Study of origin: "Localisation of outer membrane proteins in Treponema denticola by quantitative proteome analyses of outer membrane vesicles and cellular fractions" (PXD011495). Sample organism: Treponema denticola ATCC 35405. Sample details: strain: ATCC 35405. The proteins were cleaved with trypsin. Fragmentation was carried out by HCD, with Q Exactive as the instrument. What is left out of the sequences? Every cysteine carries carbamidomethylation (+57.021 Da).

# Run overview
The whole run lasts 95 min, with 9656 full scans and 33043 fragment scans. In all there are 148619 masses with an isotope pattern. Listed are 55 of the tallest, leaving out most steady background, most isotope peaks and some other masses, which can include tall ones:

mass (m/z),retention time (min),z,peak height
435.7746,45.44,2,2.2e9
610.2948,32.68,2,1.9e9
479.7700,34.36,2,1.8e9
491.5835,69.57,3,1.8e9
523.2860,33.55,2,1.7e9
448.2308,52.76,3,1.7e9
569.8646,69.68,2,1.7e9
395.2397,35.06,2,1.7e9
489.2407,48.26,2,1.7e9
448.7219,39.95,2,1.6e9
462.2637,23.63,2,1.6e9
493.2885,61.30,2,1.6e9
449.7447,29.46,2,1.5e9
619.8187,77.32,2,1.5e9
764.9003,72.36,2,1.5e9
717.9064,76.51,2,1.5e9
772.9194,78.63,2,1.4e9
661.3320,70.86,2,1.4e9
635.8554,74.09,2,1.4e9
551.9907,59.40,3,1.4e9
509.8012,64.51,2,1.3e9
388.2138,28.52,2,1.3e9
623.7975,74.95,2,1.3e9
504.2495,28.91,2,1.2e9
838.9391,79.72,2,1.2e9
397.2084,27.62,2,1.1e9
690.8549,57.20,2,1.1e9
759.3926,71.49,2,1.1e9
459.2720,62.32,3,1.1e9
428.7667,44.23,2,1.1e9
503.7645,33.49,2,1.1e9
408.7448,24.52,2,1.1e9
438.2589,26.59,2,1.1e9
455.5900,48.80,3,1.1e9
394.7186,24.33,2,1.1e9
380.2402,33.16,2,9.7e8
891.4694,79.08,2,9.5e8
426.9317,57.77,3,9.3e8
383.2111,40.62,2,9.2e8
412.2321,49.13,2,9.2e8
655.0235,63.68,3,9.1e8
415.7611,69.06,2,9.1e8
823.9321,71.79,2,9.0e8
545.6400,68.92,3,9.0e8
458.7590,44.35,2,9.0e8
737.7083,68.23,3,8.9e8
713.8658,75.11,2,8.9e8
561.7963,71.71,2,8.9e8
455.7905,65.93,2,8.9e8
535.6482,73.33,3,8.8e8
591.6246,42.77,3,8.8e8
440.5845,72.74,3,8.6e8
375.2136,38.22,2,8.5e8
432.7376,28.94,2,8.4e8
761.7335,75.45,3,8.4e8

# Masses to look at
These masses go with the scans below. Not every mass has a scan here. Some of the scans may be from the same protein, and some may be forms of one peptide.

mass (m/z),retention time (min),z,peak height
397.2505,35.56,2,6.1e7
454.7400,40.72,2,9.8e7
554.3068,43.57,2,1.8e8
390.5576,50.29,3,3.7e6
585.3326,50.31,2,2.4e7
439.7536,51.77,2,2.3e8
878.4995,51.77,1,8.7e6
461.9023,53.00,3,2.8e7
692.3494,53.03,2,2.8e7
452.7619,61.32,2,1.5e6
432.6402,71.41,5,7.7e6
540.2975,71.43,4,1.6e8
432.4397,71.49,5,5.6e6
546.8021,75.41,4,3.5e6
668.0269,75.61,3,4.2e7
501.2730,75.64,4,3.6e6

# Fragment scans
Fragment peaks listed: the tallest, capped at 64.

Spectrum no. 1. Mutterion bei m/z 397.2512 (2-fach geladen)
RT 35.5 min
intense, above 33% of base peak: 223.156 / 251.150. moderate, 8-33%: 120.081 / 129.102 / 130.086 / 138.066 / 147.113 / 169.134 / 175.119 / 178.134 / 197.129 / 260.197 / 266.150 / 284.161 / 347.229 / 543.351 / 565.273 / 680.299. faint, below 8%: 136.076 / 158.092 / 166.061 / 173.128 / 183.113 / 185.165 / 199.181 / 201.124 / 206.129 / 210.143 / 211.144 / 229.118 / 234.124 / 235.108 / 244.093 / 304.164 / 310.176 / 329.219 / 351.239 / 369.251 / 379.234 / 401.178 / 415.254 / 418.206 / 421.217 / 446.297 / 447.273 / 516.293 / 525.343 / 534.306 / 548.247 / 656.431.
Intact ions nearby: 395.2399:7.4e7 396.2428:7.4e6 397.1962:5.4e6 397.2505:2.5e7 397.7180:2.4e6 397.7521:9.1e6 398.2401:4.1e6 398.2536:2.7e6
Assignments:
| m/z | ion |
|---|---|
| 147.113 | y1 |
| 260.197 | y2 |
| 347.229 | y3 |
| 446.297 | y4 |
| 543.351 | y5 |
| 656.431 | y6 |
| 251.150 | b2 |
| 447.273 | b4 |
| 534.306 | b5 |
| 129.102 | y1-H2O |
| 130.086 | y1-NH3 |
| 329.219 | y3-H2O |
| 525.343 | y5-H2O |
| 516.293 | b5-H2O |
| 223.156 | a2 |
| 169.134 | int. PV-CO |
| 173.128 | int. SL-CO |
| 183.113 | int. SL-H2O |
| 197.129 | int. PV |
| 201.124 | int. SL |
| 211.144 | int. IP |
| 266.150 | int. PVS-H2O |
| 284.161 | int. PVS |
Peptide matches: {"HIPVSLK": "secure"}

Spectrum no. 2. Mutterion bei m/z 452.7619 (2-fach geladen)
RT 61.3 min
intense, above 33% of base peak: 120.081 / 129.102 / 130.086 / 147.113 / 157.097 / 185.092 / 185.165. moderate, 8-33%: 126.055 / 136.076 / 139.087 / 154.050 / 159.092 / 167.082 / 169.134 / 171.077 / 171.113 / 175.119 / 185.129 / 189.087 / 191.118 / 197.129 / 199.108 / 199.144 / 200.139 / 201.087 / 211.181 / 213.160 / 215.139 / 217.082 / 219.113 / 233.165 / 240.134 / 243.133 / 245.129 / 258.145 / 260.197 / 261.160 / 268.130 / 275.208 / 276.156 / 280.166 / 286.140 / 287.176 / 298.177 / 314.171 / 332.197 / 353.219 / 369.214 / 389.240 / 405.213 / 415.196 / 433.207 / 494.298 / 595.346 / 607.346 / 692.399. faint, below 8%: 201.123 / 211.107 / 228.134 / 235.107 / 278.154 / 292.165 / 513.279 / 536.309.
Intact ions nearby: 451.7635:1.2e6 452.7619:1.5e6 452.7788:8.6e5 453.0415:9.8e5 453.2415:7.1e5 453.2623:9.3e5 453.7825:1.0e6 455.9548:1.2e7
Assignments:
| m/z | ion |
|---|---|
| 147.113 | y1 |
| 276.156 | y2 |
| 389.240 | y3 |
| 536.309 | y4 |
| 607.346 | y5 |
| 185.092 | b2 |
| 298.177 | b3 |
| 369.214 | b4 |
| 129.102 | y1-H2O |
| 130.086 | y1-NH3 |
| 258.145 | y2-H2O |
| 167.082 | b2-H2O |
| 280.166 | b3-H2O |
| 157.097 | a2 |
| 332.197 | int. IAF |
| 120.081 | F immonium |
Peptide matches: {"(+26)-ASIAFIEK": "probable"}

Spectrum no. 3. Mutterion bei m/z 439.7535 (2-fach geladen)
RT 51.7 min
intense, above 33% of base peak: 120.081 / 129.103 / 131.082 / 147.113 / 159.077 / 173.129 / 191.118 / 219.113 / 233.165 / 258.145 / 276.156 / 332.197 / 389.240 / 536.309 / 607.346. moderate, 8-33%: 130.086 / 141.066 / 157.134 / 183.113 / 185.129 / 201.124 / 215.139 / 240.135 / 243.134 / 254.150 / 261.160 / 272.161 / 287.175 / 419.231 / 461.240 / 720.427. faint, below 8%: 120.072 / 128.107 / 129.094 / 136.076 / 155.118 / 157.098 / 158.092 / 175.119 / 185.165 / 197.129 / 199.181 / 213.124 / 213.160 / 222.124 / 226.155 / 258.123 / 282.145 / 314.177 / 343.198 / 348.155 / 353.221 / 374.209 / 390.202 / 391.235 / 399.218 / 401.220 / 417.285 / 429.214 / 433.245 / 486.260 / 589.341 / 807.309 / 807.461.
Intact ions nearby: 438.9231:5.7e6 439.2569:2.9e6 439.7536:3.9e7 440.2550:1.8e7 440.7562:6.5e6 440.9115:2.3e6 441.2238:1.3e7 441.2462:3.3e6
Relative to scan 2, the neutral mass is about 26.02 Da lighter. Shared peaks include scan 2's y1, y2, y3, y4 and y5. Shifted by that mass: scan 2's b2 to 159.077, b3 to 272.161, b4 to 343.198.
Assignments:
| m/z | ion |
|---|---|
| 147.113 | y1 |
| 276.156 | y2 |
| 389.240 | y3 |
| 536.309 | y4 |
| 607.346 | y5 |
| 720.427 | y6 |
| 807.461 | y7 |
| 159.077 | b2 |
| 272.161 | b3 |
| 343.198 | b4 |
| 129.103 | y1-H2O |
| 130.086 | y1-NH3 |
| 258.145 | y2-H2O |
| 589.341 | y5-H2O |
| 141.066 | b2-H2O |
| 254.150 | b3-H2O |
| 131.082 | a2 |
| 157.134 | int. IA-CO |
| 173.129 | int. SI-CO |
| 183.113 | int. SI-H2O |
| 185.129 | int. IA |
| 191.118 | int. AF-CO |
| 201.124 | int. SI |
| 215.139 | int. IE-CO |
| 219.113 | int. AF |
| 233.165 | int. FI-CO |
| 243.134 | int. IE |
| 261.160 | int. FI |
| 332.197 | int. IAF |
| 390.202 | int. FIE |
| 419.231 | int. SIAF |
| 461.240 | int. AFIE |
| 120.081 | F immonium |
Peptide matches: {"ASIAFIEK": "secure"}

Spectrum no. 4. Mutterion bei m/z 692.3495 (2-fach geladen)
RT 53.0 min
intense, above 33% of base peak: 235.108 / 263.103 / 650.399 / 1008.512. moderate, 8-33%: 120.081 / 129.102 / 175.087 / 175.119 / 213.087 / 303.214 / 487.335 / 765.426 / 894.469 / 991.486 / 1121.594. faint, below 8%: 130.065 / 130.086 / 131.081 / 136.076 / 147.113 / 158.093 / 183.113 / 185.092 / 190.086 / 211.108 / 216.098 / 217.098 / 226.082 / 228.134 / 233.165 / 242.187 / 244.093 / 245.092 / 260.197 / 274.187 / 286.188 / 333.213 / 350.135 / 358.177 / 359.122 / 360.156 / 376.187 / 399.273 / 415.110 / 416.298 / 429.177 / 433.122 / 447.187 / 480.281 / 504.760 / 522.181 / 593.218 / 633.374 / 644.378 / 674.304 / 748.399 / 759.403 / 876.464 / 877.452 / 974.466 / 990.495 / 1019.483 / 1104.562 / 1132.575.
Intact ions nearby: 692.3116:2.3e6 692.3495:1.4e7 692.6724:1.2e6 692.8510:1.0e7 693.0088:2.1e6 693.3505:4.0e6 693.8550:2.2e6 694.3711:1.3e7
Assignments:
| m/z | ion |
|---|---|
| 175.119 | y1 |
| 303.214 | y2 |
| 416.298 | y3 |
| 487.335 | y4 |
| 650.399 | y5 |
| 765.426 | y6 |
| 894.469 | y7 |
| 1008.512 | y8 |
| 504.760 | y8++ |
| 1121.594 | y9 |
| 263.103 | b2 |
| 376.187 | b3 |
| 158.093 | y1-NH3 |
| 286.188 | y2-NH3 |
| 399.273 | y3-NH3 |
| 633.374 | y5-NH3 |
| 748.399 | y6-NH3 |
| 876.464 | y7-H2O |
| 990.495 | y8-H2O |
| 991.486 | y8-NH3 |
| 1104.562 | y9-NH3 |
| 245.092 | b2-H2O |
| 358.177 | b3-H2O |
| 235.108 | a2 |
| 216.098 | int. NE-CO |
| 226.082 | int. NE-H2O |
| 228.134 | int. IN |
| 242.187 | int. IK |
| 244.093 | int. NE |
| 350.135 | int. DYA |
| 359.122 | int. NED |
| 522.181 | int. NEDY |
| 120.081 | F immonium |
| 136.076 | Y immonium |
Peptide matches: {"DFINEDYAIKR": "secure"}

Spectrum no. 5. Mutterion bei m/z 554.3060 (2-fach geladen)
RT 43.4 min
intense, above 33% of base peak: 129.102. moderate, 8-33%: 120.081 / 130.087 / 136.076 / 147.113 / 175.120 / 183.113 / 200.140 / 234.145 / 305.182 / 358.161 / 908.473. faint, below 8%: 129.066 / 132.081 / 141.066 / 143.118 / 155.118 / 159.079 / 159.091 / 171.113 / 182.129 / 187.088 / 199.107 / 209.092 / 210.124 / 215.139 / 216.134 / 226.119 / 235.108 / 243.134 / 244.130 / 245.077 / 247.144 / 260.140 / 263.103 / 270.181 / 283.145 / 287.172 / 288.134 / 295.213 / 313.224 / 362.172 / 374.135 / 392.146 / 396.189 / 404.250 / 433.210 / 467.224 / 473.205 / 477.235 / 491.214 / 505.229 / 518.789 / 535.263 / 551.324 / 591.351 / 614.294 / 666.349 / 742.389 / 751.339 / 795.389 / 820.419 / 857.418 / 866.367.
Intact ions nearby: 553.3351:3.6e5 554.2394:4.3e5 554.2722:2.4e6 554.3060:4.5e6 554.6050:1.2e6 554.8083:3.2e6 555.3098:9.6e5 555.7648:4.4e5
Assignments:
| m/z | ion |
|---|---|
| 147.113 | y1 |
| 234.145 | y2 |
| 305.182 | y3 |
| 404.250 | y4 |
| 551.324 | y5 |
| 666.349 | y6 |
| 795.389 | y7 |
| 908.473 | y8 |
| 518.789 | y9++ |
| 200.140 | b2 |
| 313.224 | b3 |
| 129.102 | y1-H2O |
| 130.087 | y1-NH3 |
| 216.134 | y2-H2O |
| 287.172 | y3-H2O |
| 182.129 | b2-H2O |
| 183.113 | b2-NH3 |
| 295.213 | b3-H2O |
| 358.161 | int. LED |
| 362.172 | int. DFV |
| 374.135 | int. EDF-H2O |
| 392.146 | int. EDF |
| 433.210 | int. DFVA |
| 491.214 | int. EDFV |
| 505.229 | int. LEDF |
| 120.081 | F immonium |
Peptide matches: {"AKLEDFVASK": "secure"}

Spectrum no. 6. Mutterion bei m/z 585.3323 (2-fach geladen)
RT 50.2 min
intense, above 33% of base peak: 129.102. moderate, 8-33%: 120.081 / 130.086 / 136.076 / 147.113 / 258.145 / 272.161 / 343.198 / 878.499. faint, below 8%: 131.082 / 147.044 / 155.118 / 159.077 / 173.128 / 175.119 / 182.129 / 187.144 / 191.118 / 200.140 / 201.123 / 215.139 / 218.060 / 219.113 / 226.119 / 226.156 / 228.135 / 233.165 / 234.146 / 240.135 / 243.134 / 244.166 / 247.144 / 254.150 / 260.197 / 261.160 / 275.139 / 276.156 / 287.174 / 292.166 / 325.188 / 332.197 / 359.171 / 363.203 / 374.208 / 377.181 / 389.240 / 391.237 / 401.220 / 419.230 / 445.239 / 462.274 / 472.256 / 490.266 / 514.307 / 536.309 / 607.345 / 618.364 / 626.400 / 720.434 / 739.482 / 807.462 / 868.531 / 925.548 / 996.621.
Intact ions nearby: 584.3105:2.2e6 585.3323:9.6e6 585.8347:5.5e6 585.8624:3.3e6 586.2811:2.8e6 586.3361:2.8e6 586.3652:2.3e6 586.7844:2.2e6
Compared with scan 3, this peptide measures about 291.16 Da heavier. Shared peaks include scan 3's y1, y2, y3, y4, y5, y6 and y7.
Assignments:
| m/z | ion |
|---|---|
| 147.113 | y1 |
| 276.156 | y2 |
| 389.240 | y3 |
| 536.309 | y4 |
| 607.345 | y5 |
| 720.434 | y6 |
| 807.462 | y7 |
| 878.499 | y8 |
| 292.166 | b2 |
| 363.203 | b3 |
| 129.102 | y1-H2O |
| 130.086 | y1-NH3 |
| 258.145 | y2-H2O |
| 275.139 | b2-NH3 |
| 254.150 | int. ASI-H2O |
| 272.161 | int. ASI |
| 287.174 | int. KAS |
| 332.197 | int. IAF |
| 343.198 | int. ASIA |
| 419.230 | int. SIAF |
| 120.081 | F immonium |
| 136.076 | Y immonium |
Peptide matches: {"YKASIAFIEK": "secure"}

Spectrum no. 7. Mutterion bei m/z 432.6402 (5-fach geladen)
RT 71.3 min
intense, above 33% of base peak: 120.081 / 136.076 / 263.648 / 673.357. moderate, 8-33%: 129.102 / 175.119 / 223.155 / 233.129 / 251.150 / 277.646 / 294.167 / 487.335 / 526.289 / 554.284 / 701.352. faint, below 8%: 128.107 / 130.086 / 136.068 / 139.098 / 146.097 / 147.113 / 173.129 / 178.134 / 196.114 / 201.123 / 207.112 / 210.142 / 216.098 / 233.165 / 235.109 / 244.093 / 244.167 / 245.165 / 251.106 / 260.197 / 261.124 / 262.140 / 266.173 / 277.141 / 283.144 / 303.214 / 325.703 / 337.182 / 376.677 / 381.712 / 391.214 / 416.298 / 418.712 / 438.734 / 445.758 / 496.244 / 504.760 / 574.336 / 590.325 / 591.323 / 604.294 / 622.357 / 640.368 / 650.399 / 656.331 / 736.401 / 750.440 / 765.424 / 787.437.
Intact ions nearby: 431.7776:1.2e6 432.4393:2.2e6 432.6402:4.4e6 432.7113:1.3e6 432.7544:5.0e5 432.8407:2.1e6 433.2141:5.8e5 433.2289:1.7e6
Assignments:
| m/z | ion |
|---|---|
| 175.119 | y1 |
| 303.214 | y2 |
| 416.298 | y3 |
| 487.335 | y4 |
| 650.399 | y5 |
| 325.703 | y5++ |
| 765.424 | y6 |
| 504.760 | y8++ |
| 251.150 | b2 |
| 445.758 | b8++ |
| 438.734 | y7-H2O++ |
| 496.244 | y8-NH3++ |
| 223.155 | a2 |
| 640.368 | int. PVSLKD |
| 120.081 | F immonium |
| 136.076 | Y immonium |
Peptide matches: {"HIPVSLKDFINEDYAIKR selected as M+1": "secure"}

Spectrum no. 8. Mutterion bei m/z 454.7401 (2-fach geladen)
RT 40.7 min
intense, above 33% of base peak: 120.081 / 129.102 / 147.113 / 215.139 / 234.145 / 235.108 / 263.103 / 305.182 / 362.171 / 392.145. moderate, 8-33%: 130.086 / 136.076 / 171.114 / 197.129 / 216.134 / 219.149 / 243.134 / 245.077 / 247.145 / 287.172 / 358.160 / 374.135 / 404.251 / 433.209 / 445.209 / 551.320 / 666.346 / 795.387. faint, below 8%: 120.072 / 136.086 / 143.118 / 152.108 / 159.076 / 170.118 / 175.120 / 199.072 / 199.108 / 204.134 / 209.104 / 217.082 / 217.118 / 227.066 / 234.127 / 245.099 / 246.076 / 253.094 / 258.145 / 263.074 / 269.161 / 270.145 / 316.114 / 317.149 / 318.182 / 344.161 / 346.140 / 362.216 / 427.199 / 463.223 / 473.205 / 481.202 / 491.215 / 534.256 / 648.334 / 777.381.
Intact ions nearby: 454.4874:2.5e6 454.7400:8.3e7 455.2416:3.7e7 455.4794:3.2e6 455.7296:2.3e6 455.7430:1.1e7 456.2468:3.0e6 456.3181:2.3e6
Relative to scan 5, this peptide measures about 199.13 Da lighter. Shared peaks include that scan's y1, y2, y3, y4, y5, y6 and y7.
Assignments:
| m/z | ion |
|---|---|
| 147.113 | y1 |
| 234.145 | y2 |
| 305.182 | y3 |
| 404.251 | y4 |
| 551.320 | y5 |
| 666.346 | y6 |
| 795.387 | y7 |
| 243.134 | b2 |
| 358.160 | b3 |
| 129.102 | y1-H2O |
| 130.086 | y1-NH3 |
| 216.134 | y2-H2O |
| 217.118 | y2-NH3 |
| 287.172 | y3-H2O |
| 648.334 | y6-H2O |
| 777.381 | y7-H2O |
| 215.139 | a2 |
| 143.118 | int. VA-CO |
| 159.076 | int. AS |
| 171.114 | int. VA |
| 217.082 | int. ED-CO |
| 219.149 | int. FV-CO |
| 227.066 | int. ED-H2O |
| 235.108 | int. DF-CO |
| 245.077 | int. ED |
| 247.145 | int. FV |
| 258.145 | int. VAS |
| 263.103 | int. DF |
| 318.182 | int. FVA |
| 362.171 | int. DFV |
| 374.135 | int. EDF-H2O |
| 392.145 | int. EDF |
| 433.209 | int. DFVA |
| 491.215 | int. EDFV |
| 120.081 | F immonium |
Peptide matches: {"LEDFVASK": "secure"}

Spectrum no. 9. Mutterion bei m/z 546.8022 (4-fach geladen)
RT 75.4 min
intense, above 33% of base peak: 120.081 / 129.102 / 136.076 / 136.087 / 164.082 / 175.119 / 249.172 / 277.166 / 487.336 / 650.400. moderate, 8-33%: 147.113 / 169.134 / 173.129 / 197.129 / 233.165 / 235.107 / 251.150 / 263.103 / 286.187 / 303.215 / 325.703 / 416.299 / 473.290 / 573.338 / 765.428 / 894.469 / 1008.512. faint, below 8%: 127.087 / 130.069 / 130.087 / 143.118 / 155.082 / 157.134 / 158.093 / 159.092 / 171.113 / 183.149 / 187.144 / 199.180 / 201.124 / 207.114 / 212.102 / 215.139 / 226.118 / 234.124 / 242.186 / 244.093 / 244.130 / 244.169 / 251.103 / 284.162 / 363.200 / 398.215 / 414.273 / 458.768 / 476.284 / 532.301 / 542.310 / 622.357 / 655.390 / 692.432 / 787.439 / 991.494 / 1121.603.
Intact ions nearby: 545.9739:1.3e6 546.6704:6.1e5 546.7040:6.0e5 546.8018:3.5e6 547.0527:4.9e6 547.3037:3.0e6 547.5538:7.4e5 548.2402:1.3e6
Compared with scan 4, this peptide measures about 800.50 Da heavier. Recurring here: scan 4's y2, y3, y4, y5, y6, y7, y8 and y9.
Assignments:
| m/z | ion |
|---|---|
| 175.119 | y1 |
| 303.215 | y2 |
| 416.299 | y3 |
| 487.336 | y4 |
| 244.169 | y4++ |
| 650.400 | y5 |
| 325.703 | y5++ |
| 765.428 | y6 |
| 894.469 | y7 |
| 1008.512 | y8 |
| 1121.603 | y9 |
| 164.082 | b1 |
| 277.166 | b2 |
| 473.290 | b4 |
| 458.768 | b8++ |
| 532.301 | b9++ |
| 158.093 | y1-NH3 |
| 286.187 | y2-NH3 |
| 991.494 | y8-NH3 |
| 542.310 | b5-H2O |
| 655.390 | b6-H2O |
| 136.087 | a1 |
| 249.172 | a2 |
| 169.134 | int. PV-CO |
| 173.129 | int. SL-CO |
| 197.129 | int. PV |
| 201.124 | int. SL |
| 207.114 | int. YA-CO |
| 235.107 | int. YA |
| 242.186 | int. LK |
| 244.093 | int. NE |
| 244.130 | int. KD |
| 263.103 | int. DF |
| 284.162 | int. PVS |
| 476.284 | int. YAIK |
| 120.081 | F immonium |
| 136.076 | Y immonium |
Peptide matches: {"(+26)-HIPVSLKDFINEDYAIKR": "probable"}

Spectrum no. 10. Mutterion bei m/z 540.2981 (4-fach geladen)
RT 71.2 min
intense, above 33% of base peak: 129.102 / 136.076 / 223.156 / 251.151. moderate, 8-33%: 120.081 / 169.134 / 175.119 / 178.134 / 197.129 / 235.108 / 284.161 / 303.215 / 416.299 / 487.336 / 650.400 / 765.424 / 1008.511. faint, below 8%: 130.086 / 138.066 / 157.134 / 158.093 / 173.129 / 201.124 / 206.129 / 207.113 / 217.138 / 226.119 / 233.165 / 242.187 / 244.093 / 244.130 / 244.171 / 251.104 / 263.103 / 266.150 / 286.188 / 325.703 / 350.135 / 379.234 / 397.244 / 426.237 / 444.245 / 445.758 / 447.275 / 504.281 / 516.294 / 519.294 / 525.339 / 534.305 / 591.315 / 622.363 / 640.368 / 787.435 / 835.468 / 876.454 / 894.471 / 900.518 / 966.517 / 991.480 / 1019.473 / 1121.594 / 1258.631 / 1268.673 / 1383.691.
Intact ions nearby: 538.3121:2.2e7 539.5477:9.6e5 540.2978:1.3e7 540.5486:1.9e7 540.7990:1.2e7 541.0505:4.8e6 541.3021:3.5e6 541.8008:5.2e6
Against scan 9, the neutral mass is about 26.02 Da lighter. Recurring here: that scan's y4, y4++, y5, y5++, y6, y7, y8 and y9. Shifted by that mass, divided by the ion's charge: that scan's b2 to 251.151, b4 to 447.275, b8++ to 445.758, b9++ to 519.294.
Assignments:
| m/z | ion |
|---|---|
| 175.119 | y1 |
| 303.215 | y2 |
| 416.299 | y3 |
| 487.336 | y4 |
| 244.171 | y4++ |
| 650.400 | y5 |
| 325.703 | y5++ |
| 765.424 | y6 |
| 894.471 | y7 |
| 1008.511 | y8 |
| 1121.594 | y9 |
| 1268.673 | y10 |
| 1383.691 | y11 |
| 251.151 | b2 |
| 447.275 | b4 |
| 534.305 | b5 |
| 445.758 | b8++ |
| 519.294 | b9++ |
| 158.093 | y1-NH3 |
| 286.188 | y2-NH3 |
| 876.454 | y7-H2O |
| 991.480 | y8-NH3 |
| 516.294 | b5-H2O |
| 223.156 | a2 |
| 169.134 | int. PV-CO |
| 173.129 | int. SL-CO |
| 197.129 | int. PV |
| 201.124 | int. SL |
| 207.113 | int. YA-CO |
| 235.108 | int. YA |
| 242.187 | int. LK |
| 244.093 | int. NE |
| 244.130 | int. KD |
| 263.103 | int. DF |
| 266.150 | int. PVS-H2O |
| 284.161 | int. PVS |
| 350.135 | int. DYA |
| 397.244 | int. IPVS |
| 444.245 | int. SLKD |
| 504.281 | int. LKDF |
| 525.339 | int. PVSLK |
| 640.368 | int. PVSLKD |
| 120.081 | F immonium |
| 136.076 | Y immonium |
Peptide matches: {"HIPVSLKDFINEDYAIKR": "secure"}

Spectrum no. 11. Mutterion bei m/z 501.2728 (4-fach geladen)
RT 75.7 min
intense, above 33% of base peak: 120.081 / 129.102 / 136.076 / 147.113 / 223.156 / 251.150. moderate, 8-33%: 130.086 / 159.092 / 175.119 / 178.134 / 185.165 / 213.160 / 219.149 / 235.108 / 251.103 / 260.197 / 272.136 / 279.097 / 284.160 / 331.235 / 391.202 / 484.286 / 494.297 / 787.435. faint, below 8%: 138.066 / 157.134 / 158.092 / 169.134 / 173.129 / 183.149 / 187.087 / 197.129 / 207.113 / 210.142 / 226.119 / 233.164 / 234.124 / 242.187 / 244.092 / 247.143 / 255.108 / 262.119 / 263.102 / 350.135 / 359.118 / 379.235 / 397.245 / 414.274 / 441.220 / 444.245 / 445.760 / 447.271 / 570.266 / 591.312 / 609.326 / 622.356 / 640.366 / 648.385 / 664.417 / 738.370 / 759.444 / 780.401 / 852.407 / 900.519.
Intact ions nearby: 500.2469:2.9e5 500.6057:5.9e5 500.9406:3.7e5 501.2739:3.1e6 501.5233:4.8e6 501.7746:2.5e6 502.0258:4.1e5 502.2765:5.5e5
Compared with scan 10, this peptide measures about 156.10 Da lighter. Recurring here: that scan's b2, b4 and b8++. Shifted by that mass: scan 10's y2 to 147.113 (y1 here), y3 to 260.197 (y2 here), y4 to 331.235 (y3 here), y5 to 494.297 (y4 here), y6 to 609.326 (y5 here).
Assignments:
| m/z | ion |
|---|---|
| 147.113 | y1 |
| 260.197 | y2 |
| 331.235 | y3 |
| 494.297 | y4 |
| 609.326 | y5 |
| 738.370 | y6 |
| 852.407 | y7 |
| 251.150 | b2 |
| 447.271 | b4 |
| 445.760 | b8++ |
| 129.102 | y1-H2O |
| 130.086 | y1-NH3 |
| 242.187 | y2-H2O |
| 591.312 | y5-H2O |
| 379.235 | b7-H2O++ |
| 223.156 | a2 |
| 169.134 | int. PV-CO |
| 197.129 | int. PV |
| 207.113 | int. YA-CO |
| 235.108 | int. YA |
| 244.092 | int. NE |
| 251.103 | int. DY-CO |
| 263.102 | int. DF |
| 279.097 | int. DY |
| 284.160 | int. PVS |
| 350.135 | int. DYA |
| 359.118 | int. NED |
| 397.245 | int. IPVS |
| 444.245 | int. SLKD |
| 640.366 | int. PVSLKD |
| 120.081 | F immonium |
| 136.076 | Y immonium |
Peptide matches: {"HIPVSLKDFINEDYAIK": "secure"}

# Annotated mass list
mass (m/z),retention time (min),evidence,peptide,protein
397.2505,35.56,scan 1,HIPVSLK,"Lipoprotein, putative (Q73NT0)"
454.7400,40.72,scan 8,LEDFVASK,"Lipoprotein, putative (Q73NT0)"
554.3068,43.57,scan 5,AKLEDFVASK,"Lipoprotein, putative (Q73NT0)"
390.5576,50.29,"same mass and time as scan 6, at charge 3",YKASIAFIEK,"Lipoprotein, putative (Q73NT0)"
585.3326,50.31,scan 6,YKASIAFIEK,"Lipoprotein, putative (Q73NT0)"
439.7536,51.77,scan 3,ASIAFIEK,"Lipoprotein, putative (Q73NT0)"
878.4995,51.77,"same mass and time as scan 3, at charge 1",ASIAFIEK,"Lipoprotein, putative (Q73NT0)"
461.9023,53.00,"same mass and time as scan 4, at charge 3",DFINEDYAIKR,"Lipoprotein, putative (Q73NT0)"
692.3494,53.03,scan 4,DFINEDYAIKR,"Lipoprotein, putative (Q73NT0)"
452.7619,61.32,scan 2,(+26)-ASIAFIEK,"Lipoprotein, putative (Q73NT0)"
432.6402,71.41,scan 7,HIPVSLKDFINEDYAIKR selected as M+1,"Lipoprotein, putative (Q73NT0)"
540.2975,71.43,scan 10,HIPVSLKDFINEDYAIKR,"Lipoprotein, putative (Q73NT0)"
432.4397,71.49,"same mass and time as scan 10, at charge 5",HIPVSLKDFINEDYAIKR,"Lipoprotein, putative (Q73NT0)"
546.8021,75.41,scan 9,(+26)-HIPVSLKDFINEDYAIKR,"Lipoprotein, putative (Q73NT0)"
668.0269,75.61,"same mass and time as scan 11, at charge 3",HIPVSLKDFINEDYAIK,"Lipoprotein, putative (Q73NT0)"
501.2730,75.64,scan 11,HIPVSLKDFINEDYAIK,"Lipoprotein, putative (Q73NT0)"

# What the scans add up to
- Scans 1, 2, 3, 4, 5, 6, 7, 8, 9, 10 and 11: 8 peptides of Lipoprotein, putative (TDE_1072, Q73NT0). These scans cover residues 680-717 of its 871 residues.